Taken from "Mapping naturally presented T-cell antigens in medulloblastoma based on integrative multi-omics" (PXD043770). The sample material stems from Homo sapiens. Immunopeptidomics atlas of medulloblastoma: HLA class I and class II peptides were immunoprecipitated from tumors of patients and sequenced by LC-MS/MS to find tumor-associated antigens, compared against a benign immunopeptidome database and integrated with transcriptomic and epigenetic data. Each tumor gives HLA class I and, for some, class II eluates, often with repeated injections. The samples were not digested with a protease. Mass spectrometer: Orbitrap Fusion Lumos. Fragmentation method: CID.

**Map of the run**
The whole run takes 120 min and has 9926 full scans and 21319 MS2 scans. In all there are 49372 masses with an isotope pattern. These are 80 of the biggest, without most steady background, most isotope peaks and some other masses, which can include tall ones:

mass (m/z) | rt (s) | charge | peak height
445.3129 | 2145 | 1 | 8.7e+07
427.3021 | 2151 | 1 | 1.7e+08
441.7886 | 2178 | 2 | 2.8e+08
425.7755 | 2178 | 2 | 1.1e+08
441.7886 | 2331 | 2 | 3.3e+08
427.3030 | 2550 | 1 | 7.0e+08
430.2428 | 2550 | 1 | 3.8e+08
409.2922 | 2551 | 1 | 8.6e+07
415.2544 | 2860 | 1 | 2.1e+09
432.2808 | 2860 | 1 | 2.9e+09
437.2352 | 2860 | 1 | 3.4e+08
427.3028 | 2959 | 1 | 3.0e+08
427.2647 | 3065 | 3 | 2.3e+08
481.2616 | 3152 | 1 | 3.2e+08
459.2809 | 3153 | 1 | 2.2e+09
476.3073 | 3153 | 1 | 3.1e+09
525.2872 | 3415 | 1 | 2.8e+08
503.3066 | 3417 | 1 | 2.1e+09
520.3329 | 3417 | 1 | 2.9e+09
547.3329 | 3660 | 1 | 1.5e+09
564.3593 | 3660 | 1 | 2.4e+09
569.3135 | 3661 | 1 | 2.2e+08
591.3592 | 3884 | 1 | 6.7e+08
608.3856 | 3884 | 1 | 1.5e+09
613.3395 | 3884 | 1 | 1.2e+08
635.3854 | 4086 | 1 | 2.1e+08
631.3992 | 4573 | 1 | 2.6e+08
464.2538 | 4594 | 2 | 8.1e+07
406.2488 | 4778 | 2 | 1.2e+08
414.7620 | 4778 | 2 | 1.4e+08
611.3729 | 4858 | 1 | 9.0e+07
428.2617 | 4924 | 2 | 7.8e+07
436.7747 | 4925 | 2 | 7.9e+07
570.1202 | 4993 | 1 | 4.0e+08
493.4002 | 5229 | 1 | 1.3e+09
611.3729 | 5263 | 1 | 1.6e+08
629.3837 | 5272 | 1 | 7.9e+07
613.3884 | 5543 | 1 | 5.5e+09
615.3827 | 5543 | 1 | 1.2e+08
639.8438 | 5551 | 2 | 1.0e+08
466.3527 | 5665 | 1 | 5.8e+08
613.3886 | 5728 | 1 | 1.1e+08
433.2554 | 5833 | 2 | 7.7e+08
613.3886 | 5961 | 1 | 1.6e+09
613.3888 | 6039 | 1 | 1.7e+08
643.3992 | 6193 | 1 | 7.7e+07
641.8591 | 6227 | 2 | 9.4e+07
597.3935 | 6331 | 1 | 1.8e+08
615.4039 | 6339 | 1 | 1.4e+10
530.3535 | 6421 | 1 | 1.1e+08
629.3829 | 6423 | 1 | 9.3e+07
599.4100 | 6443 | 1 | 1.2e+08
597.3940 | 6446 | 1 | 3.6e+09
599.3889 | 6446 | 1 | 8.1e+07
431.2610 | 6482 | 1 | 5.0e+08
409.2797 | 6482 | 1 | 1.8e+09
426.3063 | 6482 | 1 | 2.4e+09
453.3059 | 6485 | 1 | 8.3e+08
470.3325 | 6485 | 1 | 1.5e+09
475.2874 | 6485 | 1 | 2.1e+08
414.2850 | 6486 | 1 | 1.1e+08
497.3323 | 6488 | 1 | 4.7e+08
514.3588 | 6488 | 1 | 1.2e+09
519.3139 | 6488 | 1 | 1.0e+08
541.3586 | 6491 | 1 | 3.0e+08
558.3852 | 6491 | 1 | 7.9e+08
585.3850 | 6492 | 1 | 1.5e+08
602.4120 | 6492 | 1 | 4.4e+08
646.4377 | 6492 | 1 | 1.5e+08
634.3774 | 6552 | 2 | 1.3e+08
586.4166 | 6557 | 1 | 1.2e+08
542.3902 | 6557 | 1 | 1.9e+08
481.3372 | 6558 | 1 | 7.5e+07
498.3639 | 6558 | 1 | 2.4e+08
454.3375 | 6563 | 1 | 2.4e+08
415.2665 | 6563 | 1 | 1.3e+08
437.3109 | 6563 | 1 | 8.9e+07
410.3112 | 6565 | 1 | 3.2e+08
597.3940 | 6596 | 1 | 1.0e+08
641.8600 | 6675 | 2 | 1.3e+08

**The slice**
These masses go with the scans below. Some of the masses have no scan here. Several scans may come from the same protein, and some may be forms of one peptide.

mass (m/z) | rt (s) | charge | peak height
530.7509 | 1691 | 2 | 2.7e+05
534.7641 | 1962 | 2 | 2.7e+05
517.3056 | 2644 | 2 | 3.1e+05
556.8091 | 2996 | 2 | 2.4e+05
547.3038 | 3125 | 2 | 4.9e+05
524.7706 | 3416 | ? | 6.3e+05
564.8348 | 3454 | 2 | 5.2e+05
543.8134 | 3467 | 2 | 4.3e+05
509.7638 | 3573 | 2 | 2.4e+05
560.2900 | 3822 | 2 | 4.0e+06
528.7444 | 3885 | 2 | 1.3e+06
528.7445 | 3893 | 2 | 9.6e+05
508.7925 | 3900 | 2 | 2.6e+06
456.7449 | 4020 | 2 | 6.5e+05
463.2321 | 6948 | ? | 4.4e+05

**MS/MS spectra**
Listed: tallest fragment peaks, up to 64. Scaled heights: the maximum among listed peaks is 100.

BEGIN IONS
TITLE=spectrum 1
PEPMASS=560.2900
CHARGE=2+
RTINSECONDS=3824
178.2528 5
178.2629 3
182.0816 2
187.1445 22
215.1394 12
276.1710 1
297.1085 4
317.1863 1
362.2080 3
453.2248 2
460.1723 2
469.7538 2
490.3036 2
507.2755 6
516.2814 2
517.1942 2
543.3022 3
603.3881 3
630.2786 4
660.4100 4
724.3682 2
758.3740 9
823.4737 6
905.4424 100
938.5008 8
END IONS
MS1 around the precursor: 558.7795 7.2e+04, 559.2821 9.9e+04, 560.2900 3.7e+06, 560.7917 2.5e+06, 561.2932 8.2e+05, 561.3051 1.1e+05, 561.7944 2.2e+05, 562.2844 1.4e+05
Hits:
1. TLFKIGYDY (0.99)
Annotation:
m/z 182.0816: y1
m/z 297.1085: y2
m/z 460.1723: y3
m/z 517.1942: y4
m/z 630.2786: y5
m/z 758.3740: y6
m/z 905.4424: y7
m/z 453.2248: y7++
m/z 215.1394: b2
m/z 362.2080: b3
m/z 490.3036: b4
m/z 603.3881: b5
m/z 660.4100: b6
m/z 823.4737: b7
m/z 938.5008: b8
m/z 469.7538: b8++
m/z 187.1445: a2
m/z 276.1710: internal FK

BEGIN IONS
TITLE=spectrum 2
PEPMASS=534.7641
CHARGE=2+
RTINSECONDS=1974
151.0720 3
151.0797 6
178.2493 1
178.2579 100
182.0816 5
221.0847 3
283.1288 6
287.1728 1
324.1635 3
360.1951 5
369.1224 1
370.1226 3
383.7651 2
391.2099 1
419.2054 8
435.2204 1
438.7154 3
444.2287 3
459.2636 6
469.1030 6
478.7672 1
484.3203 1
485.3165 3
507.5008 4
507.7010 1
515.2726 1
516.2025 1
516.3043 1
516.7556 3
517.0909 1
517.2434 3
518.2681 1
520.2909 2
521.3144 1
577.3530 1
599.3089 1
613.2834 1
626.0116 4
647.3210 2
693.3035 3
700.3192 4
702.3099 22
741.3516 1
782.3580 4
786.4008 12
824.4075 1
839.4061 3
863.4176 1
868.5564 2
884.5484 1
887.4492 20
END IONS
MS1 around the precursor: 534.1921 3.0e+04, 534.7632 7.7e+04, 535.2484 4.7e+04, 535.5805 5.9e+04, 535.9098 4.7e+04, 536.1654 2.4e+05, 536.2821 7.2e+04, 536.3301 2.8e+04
Hits:
1. KSAPSDSLTY (0.90)
Annotation:
m/z 182.0816: y1
m/z 283.1288: y2
m/z 782.3580: y7
m/z 287.1728: b3
m/z 786.4008: b8
m/z 887.4492: b9
m/z 444.2287: b9++
m/z 435.2204: b9-H2O++

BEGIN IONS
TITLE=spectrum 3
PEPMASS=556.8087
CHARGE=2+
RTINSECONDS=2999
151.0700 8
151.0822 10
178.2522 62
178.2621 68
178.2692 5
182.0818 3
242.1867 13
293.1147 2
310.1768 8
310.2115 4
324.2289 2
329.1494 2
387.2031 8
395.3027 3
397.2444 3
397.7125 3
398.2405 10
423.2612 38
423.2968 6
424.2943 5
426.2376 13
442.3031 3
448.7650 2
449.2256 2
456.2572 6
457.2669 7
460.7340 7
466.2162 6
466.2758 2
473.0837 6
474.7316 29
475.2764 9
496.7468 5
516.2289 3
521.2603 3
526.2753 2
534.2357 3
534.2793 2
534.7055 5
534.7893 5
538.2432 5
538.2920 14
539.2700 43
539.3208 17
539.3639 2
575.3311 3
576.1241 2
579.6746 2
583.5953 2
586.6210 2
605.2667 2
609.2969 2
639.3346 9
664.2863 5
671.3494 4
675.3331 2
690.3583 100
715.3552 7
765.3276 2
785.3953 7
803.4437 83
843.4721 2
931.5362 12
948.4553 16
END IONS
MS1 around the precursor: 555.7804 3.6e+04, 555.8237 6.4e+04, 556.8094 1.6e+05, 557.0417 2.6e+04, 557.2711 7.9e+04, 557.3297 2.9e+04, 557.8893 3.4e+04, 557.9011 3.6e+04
Hits:
1. RIGTFDLKY (0.99)
Annotation:
m/z 182.0818: y1
m/z 310.1768: y2
m/z 423.2612: y3
m/z 538.2920: y4
m/z 575.3311: b5
m/z 690.3583: b6
m/z 803.4437: b7
m/z 931.5362: b8
m/z 466.2758: b8++
m/z 521.2603: y4-NH3
m/z 457.2669: b8-H2O++

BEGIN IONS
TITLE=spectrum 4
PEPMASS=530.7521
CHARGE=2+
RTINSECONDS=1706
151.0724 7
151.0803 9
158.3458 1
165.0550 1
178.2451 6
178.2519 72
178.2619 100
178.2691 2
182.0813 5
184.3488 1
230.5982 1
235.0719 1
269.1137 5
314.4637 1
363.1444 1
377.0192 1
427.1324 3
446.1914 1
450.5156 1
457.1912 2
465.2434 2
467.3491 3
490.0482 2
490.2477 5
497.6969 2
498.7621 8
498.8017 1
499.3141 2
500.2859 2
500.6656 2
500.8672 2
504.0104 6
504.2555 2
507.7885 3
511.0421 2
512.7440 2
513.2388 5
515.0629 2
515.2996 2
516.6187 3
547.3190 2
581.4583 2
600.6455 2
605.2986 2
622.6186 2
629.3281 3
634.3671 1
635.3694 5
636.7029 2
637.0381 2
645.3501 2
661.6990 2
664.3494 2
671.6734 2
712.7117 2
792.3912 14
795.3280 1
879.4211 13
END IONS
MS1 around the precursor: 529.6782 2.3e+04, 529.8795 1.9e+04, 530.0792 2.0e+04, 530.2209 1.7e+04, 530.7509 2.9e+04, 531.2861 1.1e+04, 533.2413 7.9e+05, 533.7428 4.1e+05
Hits:
1. KVGSQEYSY (0.90)
Annotation:
m/z 182.0813: y1
m/z 269.1137: y2
m/z 500.2859: b5
m/z 629.3281: b6
m/z 792.3912: b7
m/z 879.4211: b8

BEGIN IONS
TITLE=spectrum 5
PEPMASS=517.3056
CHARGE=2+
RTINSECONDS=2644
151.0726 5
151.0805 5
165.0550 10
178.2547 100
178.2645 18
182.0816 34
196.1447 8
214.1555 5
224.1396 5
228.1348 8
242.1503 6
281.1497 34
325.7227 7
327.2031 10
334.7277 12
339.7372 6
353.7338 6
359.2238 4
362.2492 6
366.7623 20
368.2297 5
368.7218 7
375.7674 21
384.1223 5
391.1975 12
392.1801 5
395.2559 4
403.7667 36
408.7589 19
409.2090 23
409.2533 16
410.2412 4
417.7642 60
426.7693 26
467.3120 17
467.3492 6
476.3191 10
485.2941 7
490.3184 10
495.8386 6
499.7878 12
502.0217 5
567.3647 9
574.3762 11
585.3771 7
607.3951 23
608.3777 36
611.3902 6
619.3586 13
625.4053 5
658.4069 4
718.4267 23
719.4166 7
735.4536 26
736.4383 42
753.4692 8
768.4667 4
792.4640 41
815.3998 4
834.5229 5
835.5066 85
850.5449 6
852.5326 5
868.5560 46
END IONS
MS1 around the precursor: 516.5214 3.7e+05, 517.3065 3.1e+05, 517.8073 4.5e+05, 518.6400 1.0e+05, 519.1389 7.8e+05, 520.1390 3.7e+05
Hits:
1. QIGKVVQVY (0.99)
Annotation:
m/z 182.0816: y1
m/z 281.1497: y2
m/z 409.2090: y3
m/z 792.4640: y7
m/z 242.1503: b2
m/z 625.4053: b6
m/z 753.4692: b7
m/z 852.5326: b8
m/z 426.7693: b8++
m/z 391.1975: y3-H2O
m/z 392.1801: y3-NH3
m/z 224.1396: b2-H2O
m/z 409.2533: b4-H2O
m/z 410.2412: b4-NH3
m/z 607.3951: b6-H2O
m/z 608.3777: b6-NH3
m/z 736.4383: b7-NH3
m/z 368.7218: b7-NH3++
m/z 834.5229: b8-H2O
m/z 835.5066: b8-NH3
m/z 417.7642: b8-H2O++
m/z 214.1555: a2
m/z 228.1348: internal VQ
m/z 327.2031: internal VVQ

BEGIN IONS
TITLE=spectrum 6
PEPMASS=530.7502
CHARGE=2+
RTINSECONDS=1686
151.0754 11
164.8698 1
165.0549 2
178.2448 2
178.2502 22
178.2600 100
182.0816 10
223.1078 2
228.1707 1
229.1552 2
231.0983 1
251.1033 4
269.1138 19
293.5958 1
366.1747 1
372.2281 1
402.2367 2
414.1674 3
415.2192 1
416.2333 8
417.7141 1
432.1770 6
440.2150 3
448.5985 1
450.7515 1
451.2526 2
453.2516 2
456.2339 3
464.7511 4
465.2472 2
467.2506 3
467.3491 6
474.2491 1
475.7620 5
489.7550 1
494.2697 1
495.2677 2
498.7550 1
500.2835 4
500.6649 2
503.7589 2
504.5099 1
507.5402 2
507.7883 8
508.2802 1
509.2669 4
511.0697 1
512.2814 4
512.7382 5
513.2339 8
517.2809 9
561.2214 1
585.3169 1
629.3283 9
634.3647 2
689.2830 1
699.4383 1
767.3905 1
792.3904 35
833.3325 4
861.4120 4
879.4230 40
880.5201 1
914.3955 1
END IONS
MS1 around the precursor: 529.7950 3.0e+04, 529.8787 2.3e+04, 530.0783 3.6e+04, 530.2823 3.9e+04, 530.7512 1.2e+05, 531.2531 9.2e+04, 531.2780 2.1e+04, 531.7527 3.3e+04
The same precursor as scan 4 and at about the same time. Recurring here: scan 4's b5, b6, b7, b8, y1 and y2.
Hits:
1. KVGSQEYSY (0.99)
Annotation:
m/z 182.0816: y1
m/z 269.1138: y2
m/z 432.1770: y3
m/z 561.2214: y4
m/z 689.2830: y5
m/z 833.3325: y7
m/z 228.1707: b2
m/z 372.2281: b4
m/z 500.2835: b5
m/z 629.3283: b6
m/z 792.3904: b7
m/z 879.4230: b8
m/z 440.2150: b8++
m/z 251.1033: y2-H2O
m/z 414.1674: y3-H2O
m/z 914.3955: y8-H2O
m/z 861.4120: b8-H2O

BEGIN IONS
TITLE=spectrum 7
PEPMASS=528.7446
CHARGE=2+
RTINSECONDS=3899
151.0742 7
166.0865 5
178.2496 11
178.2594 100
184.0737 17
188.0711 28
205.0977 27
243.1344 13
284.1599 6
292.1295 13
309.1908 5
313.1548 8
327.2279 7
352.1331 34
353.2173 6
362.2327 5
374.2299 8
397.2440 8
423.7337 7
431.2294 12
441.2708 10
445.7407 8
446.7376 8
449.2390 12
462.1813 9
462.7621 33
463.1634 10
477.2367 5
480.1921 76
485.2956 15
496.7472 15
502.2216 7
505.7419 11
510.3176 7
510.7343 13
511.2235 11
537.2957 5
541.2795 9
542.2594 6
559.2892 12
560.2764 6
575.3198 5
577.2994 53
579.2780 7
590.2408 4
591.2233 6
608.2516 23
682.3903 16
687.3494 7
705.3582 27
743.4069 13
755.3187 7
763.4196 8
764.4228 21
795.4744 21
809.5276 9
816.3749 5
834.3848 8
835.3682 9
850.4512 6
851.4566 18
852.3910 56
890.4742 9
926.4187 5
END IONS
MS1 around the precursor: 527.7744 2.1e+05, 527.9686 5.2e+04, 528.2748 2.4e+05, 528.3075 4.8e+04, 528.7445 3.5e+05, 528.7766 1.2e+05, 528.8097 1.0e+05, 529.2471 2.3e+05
Hits:
1. LSTFQQM(+15.99)W (0.99)
Annotation:
m/z 205.0977: y1
m/z 352.1331: y2
m/z 480.1921: y3
m/z 608.2516: y4
m/z 755.3187: y5
m/z 449.2390: b4
m/z 577.2994: b5
m/z 705.3582: b6
m/z 852.3910: b7
m/z 462.1813: y3-H2O
m/z 463.1634: y3-NH3
m/z 590.2408: y4-H2O
m/z 591.2233: y4-NH3
m/z 284.1599: b3-H2O
m/z 431.2294: b4-H2O
m/z 559.2892: b5-H2O
m/z 560.2764: b5-NH3
m/z 687.3494: b6-H2O
m/z 834.3848: b7-H2O
m/z 835.3682: b7-NH3
m/z 496.7472: prec-CH4SO++

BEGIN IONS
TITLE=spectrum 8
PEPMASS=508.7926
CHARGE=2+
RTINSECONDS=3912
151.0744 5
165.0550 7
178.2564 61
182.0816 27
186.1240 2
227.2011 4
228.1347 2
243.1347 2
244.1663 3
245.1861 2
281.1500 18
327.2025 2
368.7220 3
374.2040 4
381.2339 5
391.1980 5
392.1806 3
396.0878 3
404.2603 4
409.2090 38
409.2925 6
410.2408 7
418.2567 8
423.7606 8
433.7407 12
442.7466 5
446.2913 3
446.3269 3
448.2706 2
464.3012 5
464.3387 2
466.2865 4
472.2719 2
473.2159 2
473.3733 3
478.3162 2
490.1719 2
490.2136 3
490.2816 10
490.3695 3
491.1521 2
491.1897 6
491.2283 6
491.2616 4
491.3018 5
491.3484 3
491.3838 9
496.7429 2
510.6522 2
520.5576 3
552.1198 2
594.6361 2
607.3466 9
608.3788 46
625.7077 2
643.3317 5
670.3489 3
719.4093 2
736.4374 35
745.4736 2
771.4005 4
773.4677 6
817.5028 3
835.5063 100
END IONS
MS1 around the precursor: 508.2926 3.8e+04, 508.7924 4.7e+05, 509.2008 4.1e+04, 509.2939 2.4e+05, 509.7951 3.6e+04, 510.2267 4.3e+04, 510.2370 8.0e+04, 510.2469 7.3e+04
Compared with scan 5, this peptide measures about 17.03 Da lighter. Recurring here: scan 5's y1, y2 and y3. Moved by the same mass, divided by the ion's charge: that scan's b6 to 608.3788, b7 to 736.4374, b8 to 835.5063, b8++ to 418.2567.
Hits:
1. (-17.03)-QIGKVVQVY (0.99)
Annotation:
m/z 182.0816: y1
m/z 281.1500: y2
m/z 409.2090: y3
m/z 607.3466: y5
m/z 410.2408: b4
m/z 608.3788: b6
m/z 736.4374: b7
m/z 368.7220: b7++
m/z 835.5063: b8
m/z 418.2567: b8++
m/z 391.1980: y3-H2O
m/z 392.1806: y3-NH3
m/z 491.3018: b5-H2O
m/z 719.4093: b7-NH3
m/z 817.5028: b8-H2O
m/z 186.1240: internal GK
m/z 228.1347: internal VQ
m/z 327.2025: internal VVQ

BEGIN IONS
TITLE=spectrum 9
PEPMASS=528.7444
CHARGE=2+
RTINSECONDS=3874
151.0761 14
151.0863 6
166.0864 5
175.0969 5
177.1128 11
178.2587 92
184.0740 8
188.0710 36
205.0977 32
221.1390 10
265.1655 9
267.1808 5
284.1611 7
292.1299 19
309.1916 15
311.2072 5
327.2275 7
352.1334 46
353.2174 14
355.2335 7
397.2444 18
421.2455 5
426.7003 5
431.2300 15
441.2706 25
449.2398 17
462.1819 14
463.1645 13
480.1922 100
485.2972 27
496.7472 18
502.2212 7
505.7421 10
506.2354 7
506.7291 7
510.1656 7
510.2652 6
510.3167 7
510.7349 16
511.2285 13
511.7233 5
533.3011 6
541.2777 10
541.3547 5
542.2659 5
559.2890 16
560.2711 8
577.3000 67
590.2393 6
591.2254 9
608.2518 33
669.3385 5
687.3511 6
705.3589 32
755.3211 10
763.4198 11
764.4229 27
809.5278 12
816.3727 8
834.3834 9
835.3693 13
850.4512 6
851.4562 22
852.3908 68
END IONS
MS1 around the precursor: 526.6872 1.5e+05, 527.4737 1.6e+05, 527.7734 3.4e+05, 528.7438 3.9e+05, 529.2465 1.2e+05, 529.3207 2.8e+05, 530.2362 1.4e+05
Same precursor as scan 7 and at about the same time. Recurring here: scan 7's b5, b6, b7, y1, y2, y3, y4 and y5.
Hits:
1. LSTFQQM(+15.99)W (0.99)
Annotation:
m/z 205.0977: y1
m/z 352.1334: y2
m/z 480.1922: y3
m/z 608.2518: y4
m/z 755.3211: y5
m/z 449.2398: b4
m/z 577.3000: b5
m/z 705.3589: b6
m/z 852.3908: b7
m/z 462.1819: y3-H2O
m/z 463.1645: y3-NH3
m/z 590.2393: y4-H2O
m/z 591.2254: y4-NH3
m/z 284.1611: b3-H2O
m/z 431.2300: b4-H2O
m/z 559.2890: b5-H2O
m/z 560.2711: b5-NH3
m/z 687.3511: b6-H2O
m/z 834.3834: b7-H2O
m/z 835.3693: b7-NH3
m/z 421.2455: a4
m/z 496.7472: prec-CH4SO++

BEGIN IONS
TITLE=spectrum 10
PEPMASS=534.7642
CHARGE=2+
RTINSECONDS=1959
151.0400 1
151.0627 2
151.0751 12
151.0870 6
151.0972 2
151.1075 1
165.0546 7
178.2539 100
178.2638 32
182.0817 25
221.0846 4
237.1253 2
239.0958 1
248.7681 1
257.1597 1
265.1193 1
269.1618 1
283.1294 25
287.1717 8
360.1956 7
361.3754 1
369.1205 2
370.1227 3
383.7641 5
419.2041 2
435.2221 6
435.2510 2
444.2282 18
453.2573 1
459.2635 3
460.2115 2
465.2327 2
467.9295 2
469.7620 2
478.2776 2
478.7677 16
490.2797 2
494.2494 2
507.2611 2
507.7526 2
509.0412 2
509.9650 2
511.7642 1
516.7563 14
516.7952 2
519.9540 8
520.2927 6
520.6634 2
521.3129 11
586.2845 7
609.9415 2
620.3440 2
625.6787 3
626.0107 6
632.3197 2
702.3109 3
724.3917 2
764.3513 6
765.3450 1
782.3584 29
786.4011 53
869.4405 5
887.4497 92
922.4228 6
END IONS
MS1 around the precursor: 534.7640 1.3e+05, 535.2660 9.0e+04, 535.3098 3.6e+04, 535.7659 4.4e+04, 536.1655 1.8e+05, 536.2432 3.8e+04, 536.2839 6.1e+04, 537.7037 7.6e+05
Same precursor as scan 2 and at about the same time. Shared peaks include that scan's b3, b8, b9, b9++, y1, y2 and y7.
Hits:
1. KSAPSDSLTY (0.90)
Annotation:
m/z 182.0817: y1
m/z 283.1294: y2
m/z 782.3584: y7
m/z 287.1717: b3
m/z 586.2845: b6
m/z 786.4011: b8
m/z 887.4497: b9
m/z 444.2282: b9++
m/z 265.1193: y2-H2O
m/z 465.2327: y4-H2O
m/z 764.3513: y7-H2O
m/z 922.4228: y9-H2O
m/z 269.1618: b3-H2O
m/z 869.4405: b9-H2O
m/z 435.2221: b9-H2O++

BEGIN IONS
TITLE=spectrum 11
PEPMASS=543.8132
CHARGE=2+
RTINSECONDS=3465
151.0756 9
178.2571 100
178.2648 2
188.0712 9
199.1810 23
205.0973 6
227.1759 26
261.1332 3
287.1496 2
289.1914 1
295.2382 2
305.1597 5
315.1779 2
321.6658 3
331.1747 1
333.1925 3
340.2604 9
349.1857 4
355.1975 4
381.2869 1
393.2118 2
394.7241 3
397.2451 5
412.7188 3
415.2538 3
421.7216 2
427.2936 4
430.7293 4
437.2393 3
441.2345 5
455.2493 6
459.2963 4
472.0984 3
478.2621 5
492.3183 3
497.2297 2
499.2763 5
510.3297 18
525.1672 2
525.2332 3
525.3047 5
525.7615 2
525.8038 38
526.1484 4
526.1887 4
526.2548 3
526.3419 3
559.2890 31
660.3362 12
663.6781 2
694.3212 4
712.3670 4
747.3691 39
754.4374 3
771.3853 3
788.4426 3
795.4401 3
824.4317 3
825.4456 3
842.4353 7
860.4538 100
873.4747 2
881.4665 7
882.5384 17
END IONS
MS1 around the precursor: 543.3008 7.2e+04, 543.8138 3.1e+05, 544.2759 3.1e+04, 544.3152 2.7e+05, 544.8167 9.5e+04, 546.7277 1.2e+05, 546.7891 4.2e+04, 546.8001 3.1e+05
Hits:
1. IIISTPEKW (0.99)
Annotation:
m/z 205.0973: y1
m/z 333.1925: y2
m/z 559.2890: y4
m/z 660.3362: y5
m/z 747.3691: y6
m/z 860.4538: y7
m/z 430.7293: y7++
m/z 227.1759: b2
m/z 340.2604: b3
m/z 427.2936: b4
m/z 754.4374: b7
m/z 882.5384: b8
m/z 321.6658: y5-H2O++
m/z 842.4353: y7-H2O
m/z 421.7216: y7-H2O++
m/z 478.2621: y8-H2O++
m/z 510.3297: b5-H2O
m/z 199.1810: a2
m/z 355.1975: internal PEK
m/z 415.2538: internal IIST

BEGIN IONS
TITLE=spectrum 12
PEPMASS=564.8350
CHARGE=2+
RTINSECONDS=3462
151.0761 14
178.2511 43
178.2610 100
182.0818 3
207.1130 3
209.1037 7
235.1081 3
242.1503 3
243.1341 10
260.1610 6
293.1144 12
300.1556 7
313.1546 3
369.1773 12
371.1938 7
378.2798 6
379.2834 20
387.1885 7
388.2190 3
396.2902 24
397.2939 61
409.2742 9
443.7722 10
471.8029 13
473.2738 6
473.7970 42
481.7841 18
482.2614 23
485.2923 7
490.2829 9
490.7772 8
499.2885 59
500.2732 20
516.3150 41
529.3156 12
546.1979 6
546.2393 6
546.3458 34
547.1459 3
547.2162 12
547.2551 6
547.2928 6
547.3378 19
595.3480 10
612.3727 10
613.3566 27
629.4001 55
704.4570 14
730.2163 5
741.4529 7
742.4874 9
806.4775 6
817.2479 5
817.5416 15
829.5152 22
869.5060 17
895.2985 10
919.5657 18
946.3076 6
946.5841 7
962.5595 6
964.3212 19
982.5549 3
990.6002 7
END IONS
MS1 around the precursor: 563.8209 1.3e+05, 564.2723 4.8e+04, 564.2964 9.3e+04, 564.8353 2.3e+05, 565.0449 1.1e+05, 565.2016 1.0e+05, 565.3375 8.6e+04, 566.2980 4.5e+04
Hits:
1. GEISLLKQQL (0.99)
Annotation:
m/z 260.1610: y2
m/z 388.2190: y3
m/z 516.3150: y4
m/z 629.4001: y5
m/z 742.4874: y6
m/z 829.5152: y7
m/z 471.8029: y8++
m/z 300.1556: b3
m/z 387.1885: b4
m/z 500.2732: b5
m/z 613.3566: b6
m/z 741.4529: b7
m/z 869.5060: b8
m/z 499.2885: b9++
m/z 242.1503: y2-H2O
m/z 243.1341: y2-NH3
m/z 371.1938: y3-NH3
m/z 612.3727: y5-NH3
m/z 369.1773: b4-H2O
m/z 482.2614: b5-H2O
m/z 595.3480: b6-H2O
m/z 490.2829: b9-H2O++
m/z 490.7772: b9-NH3++

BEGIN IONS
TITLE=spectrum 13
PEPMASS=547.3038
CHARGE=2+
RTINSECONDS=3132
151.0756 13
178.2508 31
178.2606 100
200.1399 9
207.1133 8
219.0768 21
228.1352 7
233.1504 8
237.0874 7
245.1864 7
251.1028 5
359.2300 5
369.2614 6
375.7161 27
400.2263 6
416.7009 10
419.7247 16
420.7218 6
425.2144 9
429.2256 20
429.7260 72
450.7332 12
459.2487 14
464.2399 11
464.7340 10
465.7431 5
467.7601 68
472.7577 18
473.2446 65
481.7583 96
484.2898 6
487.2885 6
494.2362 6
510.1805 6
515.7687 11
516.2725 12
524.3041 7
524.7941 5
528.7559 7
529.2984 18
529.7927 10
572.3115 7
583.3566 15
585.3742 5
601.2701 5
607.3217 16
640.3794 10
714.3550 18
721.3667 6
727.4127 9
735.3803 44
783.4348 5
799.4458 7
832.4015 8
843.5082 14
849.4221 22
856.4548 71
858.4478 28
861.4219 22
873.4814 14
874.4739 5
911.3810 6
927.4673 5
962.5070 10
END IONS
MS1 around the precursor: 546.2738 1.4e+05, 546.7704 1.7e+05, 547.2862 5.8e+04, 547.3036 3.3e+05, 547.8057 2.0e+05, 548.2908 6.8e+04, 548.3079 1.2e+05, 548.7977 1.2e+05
Hits:
1. YSSRIQNLL (0.99)
Annotation:
m/z 245.1864: y2
m/z 359.2300: y3
m/z 487.2885: y4
m/z 843.5082: y7
m/z 251.1028: b2
m/z 494.2362: b4
m/z 607.3217: b5
m/z 735.3803: b6
m/z 849.4221: b7
m/z 425.2144: b7++
m/z 962.5070: b8
m/z 481.7583: b8++
m/z 832.4015: b7-NH3
m/z 416.7009: b7-NH3++
m/z 473.2446: b8-NH3++

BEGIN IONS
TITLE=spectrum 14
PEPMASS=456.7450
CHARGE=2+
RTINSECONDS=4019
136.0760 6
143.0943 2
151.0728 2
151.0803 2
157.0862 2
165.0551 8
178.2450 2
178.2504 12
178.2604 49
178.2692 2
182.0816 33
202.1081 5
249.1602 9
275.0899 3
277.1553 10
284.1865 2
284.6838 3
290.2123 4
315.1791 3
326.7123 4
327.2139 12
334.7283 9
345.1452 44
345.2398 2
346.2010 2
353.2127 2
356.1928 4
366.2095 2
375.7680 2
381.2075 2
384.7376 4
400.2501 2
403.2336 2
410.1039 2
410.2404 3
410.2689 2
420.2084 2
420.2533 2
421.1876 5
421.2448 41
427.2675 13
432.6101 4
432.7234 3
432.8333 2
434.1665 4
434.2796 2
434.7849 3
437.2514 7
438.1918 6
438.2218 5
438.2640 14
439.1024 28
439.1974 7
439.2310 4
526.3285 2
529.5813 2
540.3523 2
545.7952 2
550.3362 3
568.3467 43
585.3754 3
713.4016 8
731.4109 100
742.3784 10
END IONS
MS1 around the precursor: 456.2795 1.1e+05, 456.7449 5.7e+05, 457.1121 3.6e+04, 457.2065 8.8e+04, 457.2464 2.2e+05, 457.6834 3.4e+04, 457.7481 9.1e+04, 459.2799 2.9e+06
Hits:
1. AVGGGLLYY (0.90)
Annotation:
m/z 182.0816: y1
m/z 345.1452: y2
m/z 742.3784: y7
m/z 568.3467: b7
m/z 731.4109: b8
m/z 437.2514: b6-H2O
m/z 550.3362: b7-H2O
m/z 713.4016: b8-H2O
m/z 540.3523: a7
m/z 249.1602: internal LY-CO
m/z 277.1553: internal LY
m/z 136.0760: imm. Y

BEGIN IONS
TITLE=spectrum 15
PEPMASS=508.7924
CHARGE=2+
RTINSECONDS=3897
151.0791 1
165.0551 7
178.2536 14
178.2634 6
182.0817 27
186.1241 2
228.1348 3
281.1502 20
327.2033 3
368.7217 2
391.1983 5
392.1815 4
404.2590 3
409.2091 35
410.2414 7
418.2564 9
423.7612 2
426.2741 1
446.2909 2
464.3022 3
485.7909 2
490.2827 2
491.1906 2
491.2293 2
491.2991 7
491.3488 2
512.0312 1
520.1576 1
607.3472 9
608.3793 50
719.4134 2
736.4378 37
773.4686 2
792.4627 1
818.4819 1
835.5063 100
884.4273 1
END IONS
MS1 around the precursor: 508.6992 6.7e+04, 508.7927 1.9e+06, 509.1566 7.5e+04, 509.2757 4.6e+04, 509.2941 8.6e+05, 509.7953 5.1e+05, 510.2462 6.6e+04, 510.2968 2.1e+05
The same precursor as scan 8 and at about the same time. Recurring here: that scan's b7, b7++, b8, b8++, y1, y2, y3 and y5.
Hits:
1. (-17.03)-QIGKVVQVY (0.99)
Annotation:
m/z 182.0817: y1
m/z 281.1502: y2
m/z 409.2091: y3
m/z 607.3472: y5
m/z 792.4627: y7
m/z 410.2414: b4
m/z 608.3793: b6
m/z 736.4378: b7
m/z 368.7217: b7++
m/z 835.5063: b8
m/z 418.2564: b8++
m/z 391.1983: y3-H2O
m/z 392.1815: y3-NH3
m/z 491.2991: b5-H2O
m/z 719.4134: b7-NH3
m/z 818.4819: b8-NH3
m/z 186.1241: internal GK
m/z 228.1348: internal VQ
m/z 327.2033: internal VVQ
m/z 426.2741: internal VVQV

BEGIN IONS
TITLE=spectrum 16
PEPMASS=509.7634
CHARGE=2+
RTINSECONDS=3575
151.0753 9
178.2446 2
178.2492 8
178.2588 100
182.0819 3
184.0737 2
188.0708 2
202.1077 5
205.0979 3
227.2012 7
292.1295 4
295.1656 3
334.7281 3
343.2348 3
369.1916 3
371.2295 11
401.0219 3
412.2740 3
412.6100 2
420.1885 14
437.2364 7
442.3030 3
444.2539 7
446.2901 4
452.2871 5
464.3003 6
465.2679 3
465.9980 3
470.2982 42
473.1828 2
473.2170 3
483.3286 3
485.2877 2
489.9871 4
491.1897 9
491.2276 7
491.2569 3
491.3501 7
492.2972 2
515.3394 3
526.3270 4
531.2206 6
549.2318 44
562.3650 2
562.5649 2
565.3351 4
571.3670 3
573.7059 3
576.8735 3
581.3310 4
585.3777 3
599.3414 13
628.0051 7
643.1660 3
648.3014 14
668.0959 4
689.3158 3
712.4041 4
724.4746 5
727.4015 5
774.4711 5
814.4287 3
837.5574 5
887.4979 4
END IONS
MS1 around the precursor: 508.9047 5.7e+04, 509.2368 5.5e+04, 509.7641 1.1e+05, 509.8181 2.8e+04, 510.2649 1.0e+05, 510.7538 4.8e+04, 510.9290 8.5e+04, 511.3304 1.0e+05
Hits:
1. VSAIVEQSW (0.99)
Annotation:
m/z 205.0979: y1
m/z 292.1295: y2
m/z 420.1885: y3
m/z 549.2318: y4
m/z 648.3014: y5
m/z 371.2295: b4
m/z 470.2982: b5
m/z 599.3414: b6
m/z 727.4015: b7
m/z 814.4287: b8
m/z 531.2206: y4-H2O
m/z 452.2871: b5-H2O
m/z 581.3310: b6-H2O
m/z 343.2348: a4
m/z 442.3030: a5

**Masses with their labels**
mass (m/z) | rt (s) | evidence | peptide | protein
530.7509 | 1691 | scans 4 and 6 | KVGSQEYSY | PTGS1
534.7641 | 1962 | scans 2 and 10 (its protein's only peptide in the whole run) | KSAPSDSLTY | RAB3GAP1 (rests on one peptide)
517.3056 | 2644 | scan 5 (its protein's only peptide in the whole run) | QIGKVVQVY | RPL26L1 (or a close relative) (rests on one peptide)
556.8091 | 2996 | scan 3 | RIGTFDLKY | LBR
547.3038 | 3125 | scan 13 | YSSRIQNLL | LAMB2
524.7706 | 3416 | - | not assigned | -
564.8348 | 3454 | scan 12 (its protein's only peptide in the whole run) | GEISLLKQQL | LZTS1 (or a close relative) (rests on one peptide)
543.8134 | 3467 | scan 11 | IIISTPEKW | SNRNP200
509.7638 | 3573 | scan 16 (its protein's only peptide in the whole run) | VSAIVEQSW | UBE2A (or a close relative) (rests on one peptide)
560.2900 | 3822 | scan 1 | TLFKIGYDY | ACSL4
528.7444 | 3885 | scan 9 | LSTFQQM(+15.99)W | ACTB (or a close relative)
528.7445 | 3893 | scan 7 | LSTFQQM(+15.99)W | ACTB (or a close relative)
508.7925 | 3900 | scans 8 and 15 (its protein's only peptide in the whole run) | (-17.03)-QIGKVVQVY | RPL26L1 (or a close relative) (rests on one peptide)
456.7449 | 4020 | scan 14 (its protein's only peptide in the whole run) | AVGGGLLYY | JKAMP (rests on one peptide)
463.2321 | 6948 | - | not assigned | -